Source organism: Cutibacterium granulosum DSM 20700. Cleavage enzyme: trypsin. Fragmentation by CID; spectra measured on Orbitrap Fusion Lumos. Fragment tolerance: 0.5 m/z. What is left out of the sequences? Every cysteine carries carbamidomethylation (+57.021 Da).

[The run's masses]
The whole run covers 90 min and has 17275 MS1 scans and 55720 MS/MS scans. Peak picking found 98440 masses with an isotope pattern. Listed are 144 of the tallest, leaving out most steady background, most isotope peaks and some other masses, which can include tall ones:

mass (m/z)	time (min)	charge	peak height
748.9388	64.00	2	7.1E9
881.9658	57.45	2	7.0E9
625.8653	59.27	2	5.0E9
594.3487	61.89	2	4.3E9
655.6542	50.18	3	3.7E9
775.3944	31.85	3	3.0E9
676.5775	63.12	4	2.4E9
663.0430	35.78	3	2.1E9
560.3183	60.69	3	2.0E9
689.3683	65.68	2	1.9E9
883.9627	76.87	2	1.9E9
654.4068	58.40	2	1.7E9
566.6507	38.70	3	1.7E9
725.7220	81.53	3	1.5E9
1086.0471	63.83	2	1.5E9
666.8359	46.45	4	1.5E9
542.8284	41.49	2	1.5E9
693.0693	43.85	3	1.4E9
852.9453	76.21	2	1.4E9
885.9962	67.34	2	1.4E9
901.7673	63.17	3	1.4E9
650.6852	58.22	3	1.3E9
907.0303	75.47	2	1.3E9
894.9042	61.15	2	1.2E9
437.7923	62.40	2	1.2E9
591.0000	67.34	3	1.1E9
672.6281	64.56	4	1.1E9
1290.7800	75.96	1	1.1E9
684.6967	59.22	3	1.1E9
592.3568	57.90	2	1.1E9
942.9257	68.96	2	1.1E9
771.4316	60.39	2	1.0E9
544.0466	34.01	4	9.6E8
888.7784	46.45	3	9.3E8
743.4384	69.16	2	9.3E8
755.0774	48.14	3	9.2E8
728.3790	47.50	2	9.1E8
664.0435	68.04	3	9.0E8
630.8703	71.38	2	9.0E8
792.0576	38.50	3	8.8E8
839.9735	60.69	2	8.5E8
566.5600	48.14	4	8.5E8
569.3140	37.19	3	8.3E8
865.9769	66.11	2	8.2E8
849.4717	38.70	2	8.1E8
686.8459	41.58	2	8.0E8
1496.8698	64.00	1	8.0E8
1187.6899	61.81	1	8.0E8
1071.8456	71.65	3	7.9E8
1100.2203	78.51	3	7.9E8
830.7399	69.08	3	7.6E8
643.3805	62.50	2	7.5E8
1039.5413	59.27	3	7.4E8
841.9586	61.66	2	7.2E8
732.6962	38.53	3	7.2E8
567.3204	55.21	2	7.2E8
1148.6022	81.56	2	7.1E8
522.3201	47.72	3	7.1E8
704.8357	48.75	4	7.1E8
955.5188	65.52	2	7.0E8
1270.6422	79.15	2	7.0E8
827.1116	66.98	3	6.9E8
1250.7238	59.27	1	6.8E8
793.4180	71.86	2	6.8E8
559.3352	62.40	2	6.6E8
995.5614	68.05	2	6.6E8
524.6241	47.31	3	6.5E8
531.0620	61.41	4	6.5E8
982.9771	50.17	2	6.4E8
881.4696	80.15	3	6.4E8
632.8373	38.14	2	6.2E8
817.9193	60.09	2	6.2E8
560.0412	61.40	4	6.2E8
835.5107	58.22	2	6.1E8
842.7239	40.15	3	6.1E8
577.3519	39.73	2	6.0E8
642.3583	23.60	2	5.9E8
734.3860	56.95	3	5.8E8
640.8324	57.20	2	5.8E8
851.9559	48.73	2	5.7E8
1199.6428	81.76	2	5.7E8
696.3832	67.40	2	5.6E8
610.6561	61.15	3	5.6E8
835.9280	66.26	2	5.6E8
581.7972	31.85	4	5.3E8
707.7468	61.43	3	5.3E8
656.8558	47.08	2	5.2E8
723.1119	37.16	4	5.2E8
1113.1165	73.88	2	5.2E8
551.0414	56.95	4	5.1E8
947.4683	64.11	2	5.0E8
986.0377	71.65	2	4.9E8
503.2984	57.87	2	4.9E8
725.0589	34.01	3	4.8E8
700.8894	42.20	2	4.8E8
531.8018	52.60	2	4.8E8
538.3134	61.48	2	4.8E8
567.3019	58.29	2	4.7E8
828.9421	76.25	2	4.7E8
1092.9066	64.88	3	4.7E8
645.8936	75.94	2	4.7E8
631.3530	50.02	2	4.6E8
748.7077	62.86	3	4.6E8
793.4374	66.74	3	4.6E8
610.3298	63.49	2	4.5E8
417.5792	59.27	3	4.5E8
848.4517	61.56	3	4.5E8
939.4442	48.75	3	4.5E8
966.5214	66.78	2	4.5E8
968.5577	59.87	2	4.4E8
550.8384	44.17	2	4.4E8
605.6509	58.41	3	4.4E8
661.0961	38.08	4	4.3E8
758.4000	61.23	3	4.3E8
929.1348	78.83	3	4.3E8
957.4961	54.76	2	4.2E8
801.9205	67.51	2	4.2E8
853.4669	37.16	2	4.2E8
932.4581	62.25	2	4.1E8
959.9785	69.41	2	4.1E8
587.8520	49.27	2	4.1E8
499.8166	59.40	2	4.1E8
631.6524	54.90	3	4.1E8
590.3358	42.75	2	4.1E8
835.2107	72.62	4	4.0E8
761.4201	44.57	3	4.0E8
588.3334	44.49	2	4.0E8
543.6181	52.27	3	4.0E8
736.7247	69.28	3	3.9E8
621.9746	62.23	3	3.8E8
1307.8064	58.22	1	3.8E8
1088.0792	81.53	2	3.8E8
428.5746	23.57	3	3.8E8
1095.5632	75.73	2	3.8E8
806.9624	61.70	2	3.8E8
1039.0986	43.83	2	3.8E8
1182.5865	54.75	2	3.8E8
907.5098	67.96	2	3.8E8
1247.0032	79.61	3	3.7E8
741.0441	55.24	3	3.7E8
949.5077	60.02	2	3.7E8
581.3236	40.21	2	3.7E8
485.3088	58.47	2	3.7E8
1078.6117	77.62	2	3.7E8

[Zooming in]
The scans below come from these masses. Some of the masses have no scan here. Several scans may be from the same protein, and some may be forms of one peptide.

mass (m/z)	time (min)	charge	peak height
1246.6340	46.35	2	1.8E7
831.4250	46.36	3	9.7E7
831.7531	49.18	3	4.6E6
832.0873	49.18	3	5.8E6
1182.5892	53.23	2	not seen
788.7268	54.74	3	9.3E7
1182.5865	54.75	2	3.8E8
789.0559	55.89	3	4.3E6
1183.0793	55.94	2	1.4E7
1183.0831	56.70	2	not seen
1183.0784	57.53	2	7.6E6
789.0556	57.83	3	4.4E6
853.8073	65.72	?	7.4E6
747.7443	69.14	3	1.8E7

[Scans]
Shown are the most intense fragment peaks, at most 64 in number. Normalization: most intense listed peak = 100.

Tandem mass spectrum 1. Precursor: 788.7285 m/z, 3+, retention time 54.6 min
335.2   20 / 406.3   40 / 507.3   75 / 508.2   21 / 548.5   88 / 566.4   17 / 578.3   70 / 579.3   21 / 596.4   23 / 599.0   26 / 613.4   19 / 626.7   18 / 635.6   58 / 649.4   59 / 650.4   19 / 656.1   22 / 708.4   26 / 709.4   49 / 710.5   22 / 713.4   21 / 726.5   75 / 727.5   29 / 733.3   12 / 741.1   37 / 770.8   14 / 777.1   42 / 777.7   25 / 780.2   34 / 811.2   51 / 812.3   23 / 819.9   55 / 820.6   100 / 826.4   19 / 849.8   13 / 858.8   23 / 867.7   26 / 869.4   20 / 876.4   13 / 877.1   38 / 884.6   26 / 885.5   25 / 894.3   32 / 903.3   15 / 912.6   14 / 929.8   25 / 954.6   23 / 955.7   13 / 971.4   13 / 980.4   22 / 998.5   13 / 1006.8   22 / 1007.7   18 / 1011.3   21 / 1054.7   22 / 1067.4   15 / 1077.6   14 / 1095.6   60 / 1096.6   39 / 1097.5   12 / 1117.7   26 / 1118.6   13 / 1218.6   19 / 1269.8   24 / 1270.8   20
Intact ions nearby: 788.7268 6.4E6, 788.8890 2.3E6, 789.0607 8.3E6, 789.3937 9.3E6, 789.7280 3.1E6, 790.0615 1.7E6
Ion assignments: y2 (335.2); y3 (406.3); y4 (507.3); y4 M+1 (508.2); y10++ (548.5); y5 (578.3); y5 M+1 (579.3); b7-NH3 (596.4); y11++ (599.0); b7 (613.4); b14++ (635.6); y6 (649.4); y6 M+1 (650.4); y12++ (656.1); b8-H2O (708.4); b8-NH3 (709.4); b8-NH3 M+1 (710.5); b8 (726.5); b8 M+1 (727.5); y14++ (741.1); b17++ (777.1); y16++ (819.9); b18++ (858.8); y8 (869.4); y17++ (876.4); b10 (884.6); b19++ (894.3); b20++ (929.8); b21++ or y9-H2O (980.4); y9 (998.5); b22-H2O++ (1006.8); b12 (1054.7); y10-H2O (1077.6); y10 or b23++ (1095.6); b14 (1269.8); b14 M+1 (1270.8)
Suggested sequence: VNLGGTAIGTGINTPEGYAATACR
Confidence: 99%

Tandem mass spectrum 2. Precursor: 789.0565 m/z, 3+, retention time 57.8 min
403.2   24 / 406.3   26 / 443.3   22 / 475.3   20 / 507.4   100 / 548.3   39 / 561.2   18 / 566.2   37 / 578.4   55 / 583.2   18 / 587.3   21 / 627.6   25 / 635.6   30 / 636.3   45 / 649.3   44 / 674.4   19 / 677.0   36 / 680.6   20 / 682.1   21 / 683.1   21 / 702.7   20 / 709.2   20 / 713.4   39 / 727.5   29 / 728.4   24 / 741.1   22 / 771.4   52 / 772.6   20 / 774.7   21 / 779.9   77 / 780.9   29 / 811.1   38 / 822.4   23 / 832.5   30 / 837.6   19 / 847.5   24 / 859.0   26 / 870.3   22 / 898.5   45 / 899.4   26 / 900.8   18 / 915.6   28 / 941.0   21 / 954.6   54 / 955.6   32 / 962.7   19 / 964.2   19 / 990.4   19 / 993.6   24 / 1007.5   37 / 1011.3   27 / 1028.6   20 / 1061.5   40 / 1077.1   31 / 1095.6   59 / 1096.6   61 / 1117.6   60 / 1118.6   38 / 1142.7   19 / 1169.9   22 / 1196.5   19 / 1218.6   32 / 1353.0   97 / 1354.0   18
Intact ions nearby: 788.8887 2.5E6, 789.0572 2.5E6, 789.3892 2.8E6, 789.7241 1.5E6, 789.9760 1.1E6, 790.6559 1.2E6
Relative to scan 1, this peptide measures about 0.98 Da heavier. Recurring here: that scan's b18++, y3, y4, y5, y6, y10++ and y14++.
Ion assignments: y3 (406.3); y4 (507.4); y10++ (548.3); y5 (578.4); b14++ (636.3); y6 (649.3); b8 (727.5); y14++ (741.1); b18++ (859.0); y19++ (962.7); y10 (1095.6); b13 (1169.9); y11 (1196.5)
Suggested sequence: VN(deam)LGGTAIGTGINTPEGYAATACR
Confidence: 75%

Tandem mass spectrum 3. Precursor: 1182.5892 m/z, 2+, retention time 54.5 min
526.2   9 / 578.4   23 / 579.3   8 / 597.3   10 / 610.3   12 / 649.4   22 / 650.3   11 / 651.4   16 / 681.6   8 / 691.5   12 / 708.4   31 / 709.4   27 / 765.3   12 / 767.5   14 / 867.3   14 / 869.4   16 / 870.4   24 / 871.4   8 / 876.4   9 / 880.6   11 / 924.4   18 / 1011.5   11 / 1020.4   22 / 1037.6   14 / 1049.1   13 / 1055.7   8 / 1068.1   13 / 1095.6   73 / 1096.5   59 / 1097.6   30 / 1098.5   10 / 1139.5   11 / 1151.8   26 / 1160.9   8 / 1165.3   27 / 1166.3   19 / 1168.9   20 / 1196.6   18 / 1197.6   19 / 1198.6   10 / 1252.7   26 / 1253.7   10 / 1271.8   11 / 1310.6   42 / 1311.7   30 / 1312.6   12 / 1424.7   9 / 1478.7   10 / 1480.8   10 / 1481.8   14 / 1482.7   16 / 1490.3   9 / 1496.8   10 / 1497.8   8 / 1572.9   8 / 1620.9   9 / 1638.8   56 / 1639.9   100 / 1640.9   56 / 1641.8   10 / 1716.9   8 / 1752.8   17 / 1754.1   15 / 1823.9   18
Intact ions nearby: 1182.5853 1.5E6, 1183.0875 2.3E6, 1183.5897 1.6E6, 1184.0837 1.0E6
Same neutral mass as scan 1, at another charge and at about the same time. The peaks in common include that scan's y5, y6 and y8.
Ion assignments: y5 (578.4); y5 M+1 (579.3); y6 (649.4); y6 M+1 (650.3); b8-H2O (708.4); y8 (869.4); b12-NH3 (1037.6); y10 (1095.6); y10 M+1 (1096.5); b13-NH3 (1151.8); y11 (1196.6); b14-NH3 (1252.7); b14-NH3 M+1 (1253.7); y12 (1310.6); y12 M+1 (1311.7); y14 (1480.8); y16-H2O (1620.9); y16 (1638.8)
Suggested sequence: VNLGGTAIGTGINTPEGYAATACR
Confidence: 90%

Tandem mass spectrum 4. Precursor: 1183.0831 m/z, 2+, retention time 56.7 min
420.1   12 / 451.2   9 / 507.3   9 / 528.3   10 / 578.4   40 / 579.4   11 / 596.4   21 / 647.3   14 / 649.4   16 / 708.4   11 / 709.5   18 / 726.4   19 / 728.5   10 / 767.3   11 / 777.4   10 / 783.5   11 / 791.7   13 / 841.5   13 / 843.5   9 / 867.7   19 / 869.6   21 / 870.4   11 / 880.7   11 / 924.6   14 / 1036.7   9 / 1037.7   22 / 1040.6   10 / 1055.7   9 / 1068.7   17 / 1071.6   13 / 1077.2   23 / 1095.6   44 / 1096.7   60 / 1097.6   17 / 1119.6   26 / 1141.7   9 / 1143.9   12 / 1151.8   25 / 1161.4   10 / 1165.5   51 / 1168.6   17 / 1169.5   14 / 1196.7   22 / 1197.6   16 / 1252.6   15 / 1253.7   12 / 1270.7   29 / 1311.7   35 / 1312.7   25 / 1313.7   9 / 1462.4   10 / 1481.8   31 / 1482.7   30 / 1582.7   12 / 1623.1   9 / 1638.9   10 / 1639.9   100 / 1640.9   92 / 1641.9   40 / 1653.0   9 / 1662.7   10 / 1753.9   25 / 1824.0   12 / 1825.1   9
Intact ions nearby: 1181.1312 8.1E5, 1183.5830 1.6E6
Against scan 3, the neutral mass is about 0.99 Da heavier. Recurring here: scan 3's y5, y6, y8, y10 and y11.
Ion assignments: y4 (507.3); y5 (578.4); y5 M+1 (579.4); b7-NH3 (596.4); y6 (649.4); b8-H2O (708.4); b8-NH3 (709.5); b9 (783.5); b10-NH3 (867.7); y8 (869.6); y8 M+1 (870.4); b11-NH3 (924.6); b12-H2O (1036.7); b12-NH3 (1037.7); y10 (1095.6); b13-H2O (1151.8); y11 (1196.7); y11 M+1 (1197.6); b14 (1270.7); y12 (1311.7); y12 M+1 (1312.7); y14 (1481.8); y14 M+1 (1482.7); y15 (1582.7); y16 (1639.9); y16 M+1 (1640.9); y18 (1824.0); y18 M+1 (1825.1)
Suggested sequence: VNLGGTAIGTGIN(deam)TPEGYAATACR
Confidence: 85%

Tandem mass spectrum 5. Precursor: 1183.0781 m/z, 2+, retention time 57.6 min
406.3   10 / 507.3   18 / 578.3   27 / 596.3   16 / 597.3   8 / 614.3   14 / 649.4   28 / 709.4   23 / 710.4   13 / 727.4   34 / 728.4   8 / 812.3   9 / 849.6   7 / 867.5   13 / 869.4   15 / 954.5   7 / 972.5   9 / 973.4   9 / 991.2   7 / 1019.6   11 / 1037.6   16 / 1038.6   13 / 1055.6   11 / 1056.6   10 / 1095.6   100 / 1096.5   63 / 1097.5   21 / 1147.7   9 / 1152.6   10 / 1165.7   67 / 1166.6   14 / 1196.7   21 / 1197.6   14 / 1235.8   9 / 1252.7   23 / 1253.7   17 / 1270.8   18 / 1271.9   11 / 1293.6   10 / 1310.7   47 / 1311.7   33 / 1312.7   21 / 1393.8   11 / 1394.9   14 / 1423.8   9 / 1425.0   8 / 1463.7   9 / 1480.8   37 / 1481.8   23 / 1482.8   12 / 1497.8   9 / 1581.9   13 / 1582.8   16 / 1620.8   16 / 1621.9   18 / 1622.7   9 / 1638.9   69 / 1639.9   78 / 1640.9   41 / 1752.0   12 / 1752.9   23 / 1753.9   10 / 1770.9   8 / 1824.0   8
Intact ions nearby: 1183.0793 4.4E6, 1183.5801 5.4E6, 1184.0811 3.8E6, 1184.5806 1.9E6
Same precursor as scan 4. A modification may sit on another residue here, which would move the fragments between the two sites. Recurring here: scan 4's b14, y4, y5, y6, y8, y10 and y11.
Ion assignments: y3 (406.3); y4 (507.3); y5 (578.3); b7-H2O (596.3); b7 (614.3); y6 (649.4); b8-H2O (709.4); b8 (727.4); b8 M+1 (728.4); y7 (812.3); b10-H2O (867.5); y8 (869.4); y20++ (991.2); y21++ (1019.6); b12-H2O (1037.6); b12 (1055.6); y10 (1095.6); y10 M+1 (1096.5); b13-NH3 (1152.6); y11 (1196.7); y11 M+1 (1197.6); b14-H2O (1252.7); b14 (1270.8); b14 M+1 (1271.9); y12-NH3 (1293.6); y12 (1310.7); y12 M+1 (1311.7); y13 (1423.8); y14-NH3 (1463.7); y14 (1480.8); y14 M+1 (1481.8); y15 (1581.9); y15 M+1 (1582.8); y16-H2O (1620.8); y16-NH3 (1621.9); y16-NH3 M+1 (1622.7); y16 (1638.9); y16 M+1 (1639.9); y17 (1752.0); b19-NH3 (1770.9)
Suggested sequence: VN(deam)LGGTAIGTGINTPEGYAATACR
Confidence: 90%

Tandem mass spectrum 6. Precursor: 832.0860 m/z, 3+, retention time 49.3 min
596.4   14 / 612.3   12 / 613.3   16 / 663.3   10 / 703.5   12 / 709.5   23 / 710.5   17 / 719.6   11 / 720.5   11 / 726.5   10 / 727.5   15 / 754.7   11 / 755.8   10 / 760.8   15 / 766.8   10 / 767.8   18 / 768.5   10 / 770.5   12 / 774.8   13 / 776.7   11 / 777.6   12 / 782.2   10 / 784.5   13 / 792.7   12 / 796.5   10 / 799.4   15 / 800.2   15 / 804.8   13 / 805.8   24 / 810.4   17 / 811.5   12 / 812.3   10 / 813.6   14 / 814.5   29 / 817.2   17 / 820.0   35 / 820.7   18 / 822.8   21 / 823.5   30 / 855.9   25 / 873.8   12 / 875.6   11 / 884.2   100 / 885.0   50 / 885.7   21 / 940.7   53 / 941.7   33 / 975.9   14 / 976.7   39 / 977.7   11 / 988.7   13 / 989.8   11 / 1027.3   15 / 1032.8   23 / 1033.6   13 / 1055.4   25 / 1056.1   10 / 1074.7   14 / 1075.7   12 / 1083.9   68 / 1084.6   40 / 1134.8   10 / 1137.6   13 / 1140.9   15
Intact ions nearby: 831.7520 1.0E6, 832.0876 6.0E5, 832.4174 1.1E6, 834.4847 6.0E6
Ion assignments: b7 (613.3); y13++ (720.5); b8 (726.5); y8 or y18++ (940.7); y19++ (976.7); y20++ (1027.3); y22++ (1083.9); y23++ (1140.9)
Suggested sequence: VNLGGTAIGTGIN(deam)TPEGYAATACRK via the M+1 peak
Confidence: 20%
Competing matches: VN(deam)LGGTAIGTGIN(deam)TPEGYAATACRK [10%]; VN(deam)LGGTAIGTGINTPEGYAATACRK via the M+1 peak [10%]
The extra dalton could be deamidation or an isotope peak.

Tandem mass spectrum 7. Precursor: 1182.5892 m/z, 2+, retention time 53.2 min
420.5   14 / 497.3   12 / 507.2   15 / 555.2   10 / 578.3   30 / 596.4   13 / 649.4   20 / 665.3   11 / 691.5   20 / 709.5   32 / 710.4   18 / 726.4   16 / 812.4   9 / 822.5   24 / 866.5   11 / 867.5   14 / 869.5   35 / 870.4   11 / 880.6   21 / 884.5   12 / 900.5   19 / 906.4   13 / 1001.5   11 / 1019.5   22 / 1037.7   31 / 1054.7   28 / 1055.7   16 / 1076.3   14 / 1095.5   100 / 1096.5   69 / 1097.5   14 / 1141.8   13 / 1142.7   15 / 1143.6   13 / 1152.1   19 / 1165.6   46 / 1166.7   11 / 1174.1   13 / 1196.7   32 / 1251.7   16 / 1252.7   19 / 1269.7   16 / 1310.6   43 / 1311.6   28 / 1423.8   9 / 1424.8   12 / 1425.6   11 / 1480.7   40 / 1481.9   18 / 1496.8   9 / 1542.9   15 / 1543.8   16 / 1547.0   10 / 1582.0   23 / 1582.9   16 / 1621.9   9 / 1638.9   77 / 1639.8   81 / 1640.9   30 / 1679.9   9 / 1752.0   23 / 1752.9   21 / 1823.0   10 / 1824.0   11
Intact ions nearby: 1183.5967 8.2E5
The same precursor as scan 3. The peaks in common include that scan's y5, y6, y8, y10, y11, y12, y14 and y16.
Ion assignments: y4 (507.2); y5 (578.3); b7-NH3 (596.4); y6 (649.4); b8-NH3 (709.5); b8-NH3 M+1 (710.4); b8 (726.4); y7 (812.4); b10-H2O (866.5); b10-NH3 (867.5); y8 (869.5); y8 M+1 (870.4); b10 (884.5); b12-NH3 (1037.7); b12 (1054.7); b12 M+1 (1055.7); y22++ (1076.3); y10 (1095.5); y10 M+1 (1096.5); y11 (1196.7); b14-H2O (1251.7); b14-NH3 (1252.7); b14 (1269.7); y12 (1310.6); y12 M+1 (1311.6); y13 (1423.8); y14 (1480.7); y16 (1638.9); y16 M+1 (1639.8); y17 (1752.0); y17 M+1 (1752.9); y18 (1823.0); y18 M+1 (1824.0)
Suggested sequence: VNLGGTAIGTGINTPEGYAATACR
Confidence: 99%

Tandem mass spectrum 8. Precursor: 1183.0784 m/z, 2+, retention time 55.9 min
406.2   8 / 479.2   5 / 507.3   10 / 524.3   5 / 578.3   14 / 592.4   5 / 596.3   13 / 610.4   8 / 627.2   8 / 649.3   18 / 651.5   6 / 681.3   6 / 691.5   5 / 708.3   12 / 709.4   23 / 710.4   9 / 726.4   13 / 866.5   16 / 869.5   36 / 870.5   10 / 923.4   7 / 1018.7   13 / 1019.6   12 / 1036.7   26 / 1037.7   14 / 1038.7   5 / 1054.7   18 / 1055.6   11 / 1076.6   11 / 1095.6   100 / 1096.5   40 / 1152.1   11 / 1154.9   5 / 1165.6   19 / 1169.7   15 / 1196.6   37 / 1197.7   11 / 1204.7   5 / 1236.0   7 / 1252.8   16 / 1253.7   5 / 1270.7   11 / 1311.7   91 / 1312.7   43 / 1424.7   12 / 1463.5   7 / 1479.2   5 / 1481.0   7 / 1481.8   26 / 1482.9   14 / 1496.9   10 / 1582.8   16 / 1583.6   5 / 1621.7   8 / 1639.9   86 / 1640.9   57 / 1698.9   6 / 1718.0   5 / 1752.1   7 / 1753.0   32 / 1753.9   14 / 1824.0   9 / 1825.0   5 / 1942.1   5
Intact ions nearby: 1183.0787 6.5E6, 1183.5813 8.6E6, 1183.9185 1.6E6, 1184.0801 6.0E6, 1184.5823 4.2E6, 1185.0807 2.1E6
The same precursor as scan 5, but 2 min earlier. A modification may sit on another residue here, which would move the fragments between the two sites. The peaks in common include that scan's b14, y3, y4, y5, y6, y8, y10 and y11.
Ion assignments: y3 (406.2); y4 (507.3); b6-H2O (524.3); y5 (578.3); b7-NH3 (596.3); y6 (649.3); b8-NH3 (709.4); b8-NH3 M+1 (710.4); b8 (726.4); b10-H2O (866.5); y8 (869.5); y8 M+1 (870.5); b11-H2O (923.4); b12-H2O (1036.7); b12 (1054.7); b12 M+1 (1055.6); y22++ (1076.6); y10 (1095.6); y10 M+1 (1096.5); b13 (1169.7); y11 (1196.6); y11 M+1 (1197.7); b14-H2O (1252.8); b14 (1270.7); y12 (1311.7); y12 M+1 (1312.7); y13 (1424.7); y14 (1481.8); y14 M+1 (1482.9); b16 (1496.9); y15 (1582.8); y15 M+1 (1583.6); y16-H2O (1621.7); y16 (1639.9); y16 M+1 (1640.9); b18-H2O (1698.9); y17 (1753.0); y17 M+1 (1753.9); y18 (1824.0); y18 M+1 (1825.0); b21-H2O (1942.1)
Suggested sequence: VNLGGTAIGTGIN(deam)TPEGYAATACR
Confidence: 99%

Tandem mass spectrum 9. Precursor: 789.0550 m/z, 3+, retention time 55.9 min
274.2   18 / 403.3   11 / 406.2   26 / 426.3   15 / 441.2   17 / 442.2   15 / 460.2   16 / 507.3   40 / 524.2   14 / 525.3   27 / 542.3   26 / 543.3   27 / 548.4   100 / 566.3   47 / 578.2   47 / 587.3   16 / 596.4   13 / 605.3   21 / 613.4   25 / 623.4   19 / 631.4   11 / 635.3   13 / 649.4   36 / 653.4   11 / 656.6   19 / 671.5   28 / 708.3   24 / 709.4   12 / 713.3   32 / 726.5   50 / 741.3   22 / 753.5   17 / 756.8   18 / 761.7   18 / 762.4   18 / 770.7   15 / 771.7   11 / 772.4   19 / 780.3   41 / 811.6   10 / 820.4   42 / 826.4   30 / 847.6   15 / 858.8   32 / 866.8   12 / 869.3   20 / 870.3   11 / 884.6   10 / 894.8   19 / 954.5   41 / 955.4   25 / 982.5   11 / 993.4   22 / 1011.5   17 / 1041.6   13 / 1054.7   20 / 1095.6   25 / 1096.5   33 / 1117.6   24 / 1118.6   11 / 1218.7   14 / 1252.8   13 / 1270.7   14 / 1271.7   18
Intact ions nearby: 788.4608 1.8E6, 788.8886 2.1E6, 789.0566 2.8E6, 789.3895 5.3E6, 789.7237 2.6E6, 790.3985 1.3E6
The same neutral mass as scan 8, at another charge and at about the same time. The peaks in common include that scan's b12, b14, y3, y4, y5, y6, y8 and y10.
Ion assignments: y3 (406.2); b5 (441.2); y4 (507.3); b6-NH3 (525.3); b6 (542.3); y10++ (548.4); y5 (578.2); b7-NH3 (596.4); b7 (613.4); y6-H2O (631.4); y6 (649.4); y12++ (656.6); y13++ (713.3); b8 (726.5); y14++ (741.3); y16++ (820.4); b18++ (858.8); y8 (869.3); y8 M+1 (870.3); b10 (884.6); b19++ (894.8); b12 (1054.7); y10 (1095.6); b14 (1270.7)
Suggested sequence: VNLGGTAIGTGIN(deam)TPEGYAATACR
Confidence: 85%

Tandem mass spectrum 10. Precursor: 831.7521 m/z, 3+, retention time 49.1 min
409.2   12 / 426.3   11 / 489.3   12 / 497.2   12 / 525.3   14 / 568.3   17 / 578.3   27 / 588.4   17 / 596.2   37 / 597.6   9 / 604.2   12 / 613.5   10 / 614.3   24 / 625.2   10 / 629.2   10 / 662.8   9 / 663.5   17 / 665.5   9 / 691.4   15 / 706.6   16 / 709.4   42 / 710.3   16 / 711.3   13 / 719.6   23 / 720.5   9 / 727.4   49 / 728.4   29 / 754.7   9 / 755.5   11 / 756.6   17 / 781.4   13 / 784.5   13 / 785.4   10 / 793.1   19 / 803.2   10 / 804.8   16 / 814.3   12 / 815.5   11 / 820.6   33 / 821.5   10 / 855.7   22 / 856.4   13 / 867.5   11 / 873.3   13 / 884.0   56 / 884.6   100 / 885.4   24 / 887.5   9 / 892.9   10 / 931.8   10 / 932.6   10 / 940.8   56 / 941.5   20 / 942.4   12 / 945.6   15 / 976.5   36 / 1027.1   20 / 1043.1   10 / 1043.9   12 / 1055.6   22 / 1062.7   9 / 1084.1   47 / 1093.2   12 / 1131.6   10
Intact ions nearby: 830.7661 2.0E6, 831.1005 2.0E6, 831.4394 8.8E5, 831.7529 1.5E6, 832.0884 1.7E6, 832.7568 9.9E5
Ion assignments: -
Suggested sequence: unknown

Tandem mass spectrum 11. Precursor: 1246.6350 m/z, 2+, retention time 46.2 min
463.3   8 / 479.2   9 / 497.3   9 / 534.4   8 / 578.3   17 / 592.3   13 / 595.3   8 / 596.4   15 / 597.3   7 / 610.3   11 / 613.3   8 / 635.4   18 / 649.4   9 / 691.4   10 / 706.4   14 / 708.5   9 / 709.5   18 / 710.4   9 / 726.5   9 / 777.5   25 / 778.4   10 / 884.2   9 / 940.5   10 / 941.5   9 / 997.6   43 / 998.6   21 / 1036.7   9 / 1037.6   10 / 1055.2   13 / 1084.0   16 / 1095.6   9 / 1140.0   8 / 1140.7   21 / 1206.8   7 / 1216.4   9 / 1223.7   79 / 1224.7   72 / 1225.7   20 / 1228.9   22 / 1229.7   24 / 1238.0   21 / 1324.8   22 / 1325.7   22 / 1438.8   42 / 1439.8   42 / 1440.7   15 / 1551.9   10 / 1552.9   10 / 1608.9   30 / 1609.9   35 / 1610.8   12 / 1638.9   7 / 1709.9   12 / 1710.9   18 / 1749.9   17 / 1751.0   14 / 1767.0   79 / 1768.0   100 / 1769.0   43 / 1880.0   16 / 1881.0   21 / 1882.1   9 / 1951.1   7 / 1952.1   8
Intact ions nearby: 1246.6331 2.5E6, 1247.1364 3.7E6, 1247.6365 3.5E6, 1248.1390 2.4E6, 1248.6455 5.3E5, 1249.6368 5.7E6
Against scan 3, this peptide measures about 128.09 Da heavier. Shifted by that mass: scan 3's y5 to 706.4 (y6 here), y6 to 777.5 (y7 here), y8 to 997.6 (y9 here), y10 to 1223.7 (y11 here), y11 to 1324.8 (y12 here).
Ion assignments: y3 (463.3); y4 (534.4); b7-H2O (595.3); b7-NH3 (596.4); b7-NH3 M+1 (597.3); b7 (613.3); y5 (635.4); y6 (706.4); b8-H2O (708.5); b8-NH3 (709.5); b8-NH3 M+1 (710.4); b8 (726.5); y7 (777.5); y7 M+1 (778.4); y17++ (884.2); y8 (940.5); y9 (997.6); y9 M+1 (998.6); b12-H2O (1036.7); b12-NH3 (1037.6); y21++ (1055.2); y11-NH3 (1206.8); y11 (1223.7); y11 M+1 (1224.7); precursor-H2O++ (1238.0); y12 (1324.8); y12 M+1 (1325.7); y13 (1438.8); y13 M+1 (1439.8); y14 (1551.9); b17 (1552.9); y15 (1608.9); y15 M+1 (1609.9); y16 (1709.9); y17-NH3 (1749.9); y17-NH3 M+1 (1751.0); y17 (1767.0); y17 M+1 (1768.0); y18 (1880.0); y18 M+1 (1881.0); y19 (1951.1); y19 M+1 (1952.1)
Suggested sequence: VNLGGTAIGTGINTPEGYAATACRK
Confidence: 99%

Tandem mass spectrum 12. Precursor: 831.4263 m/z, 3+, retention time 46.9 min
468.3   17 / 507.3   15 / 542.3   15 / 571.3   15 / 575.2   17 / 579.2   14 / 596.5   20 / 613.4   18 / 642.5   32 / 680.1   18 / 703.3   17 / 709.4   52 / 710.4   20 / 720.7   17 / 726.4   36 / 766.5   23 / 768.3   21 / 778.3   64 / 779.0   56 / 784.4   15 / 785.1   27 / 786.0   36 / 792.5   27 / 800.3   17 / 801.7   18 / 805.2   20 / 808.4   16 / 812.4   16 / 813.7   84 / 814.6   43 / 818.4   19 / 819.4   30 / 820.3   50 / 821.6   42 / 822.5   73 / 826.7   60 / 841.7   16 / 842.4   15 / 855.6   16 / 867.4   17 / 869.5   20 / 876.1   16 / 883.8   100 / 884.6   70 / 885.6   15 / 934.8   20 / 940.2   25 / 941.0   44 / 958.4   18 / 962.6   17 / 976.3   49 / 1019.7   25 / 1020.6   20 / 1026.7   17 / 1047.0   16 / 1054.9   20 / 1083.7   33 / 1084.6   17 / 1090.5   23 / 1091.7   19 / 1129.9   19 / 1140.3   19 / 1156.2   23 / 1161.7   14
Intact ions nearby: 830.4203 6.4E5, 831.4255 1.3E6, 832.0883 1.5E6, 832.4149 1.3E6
The same neutral mass as scan 11, at another charge. The peaks in common include scan 11's b7, b8, y17++ and y21++.
Ion assignments: b6 (542.3); b7 (613.4); b8 (726.4); y15++ (805.2); y16++ (855.6); y17++ (883.8); y18++ (941.0); y19++ (976.3); y20++ (1026.7); y21++ (1054.9); y22++ (1083.7); y23++ (1140.3)
Suggested sequence: VNLGGTAIGTGINTPEGYAATACRK
Confidence: 90%

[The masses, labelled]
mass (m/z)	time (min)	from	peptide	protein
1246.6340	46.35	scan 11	VNLGGTAIGTGINTPEGYAATACRK	aspA
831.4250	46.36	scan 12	VNLGGTAIGTGINTPEGYAATACRK	aspA
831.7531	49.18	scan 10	unknown	-
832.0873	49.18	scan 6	VNLGGTAIGTGIN(deam)TPEGYAATACRK via the M+1 peak (only a guess)	aspA, if the peptide is right
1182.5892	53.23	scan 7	VNLGGTAIGTGINTPEGYAATACR	aspA
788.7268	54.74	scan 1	VNLGGTAIGTGINTPEGYAATACR	aspA
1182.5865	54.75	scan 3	VNLGGTAIGTGINTPEGYAATACR	aspA
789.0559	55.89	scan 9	VNLGGTAIGTGIN(deam)TPEGYAATACR	aspA
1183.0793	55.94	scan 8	VNLGGTAIGTGIN(deam)TPEGYAATACR	aspA
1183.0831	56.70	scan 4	VNLGGTAIGTGIN(deam)TPEGYAATACR	aspA
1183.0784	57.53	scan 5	VN(deam)LGGTAIGTGINTPEGYAATACR	aspA
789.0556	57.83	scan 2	VN(deam)LGGTAIGTGINTPEGYAATACR (uncertain)	aspA, if the peptide is right
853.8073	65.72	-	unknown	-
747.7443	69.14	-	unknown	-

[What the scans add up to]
- Scans 1, 3, 4, 5, 7, 8, 9, 11 and 12: 2 peptides of Aspartate ammonia-lyase (aspA, U1EXG3). These scans cover residues 139-163 of its 407 residues. Scans 2 and 6 may belong here too.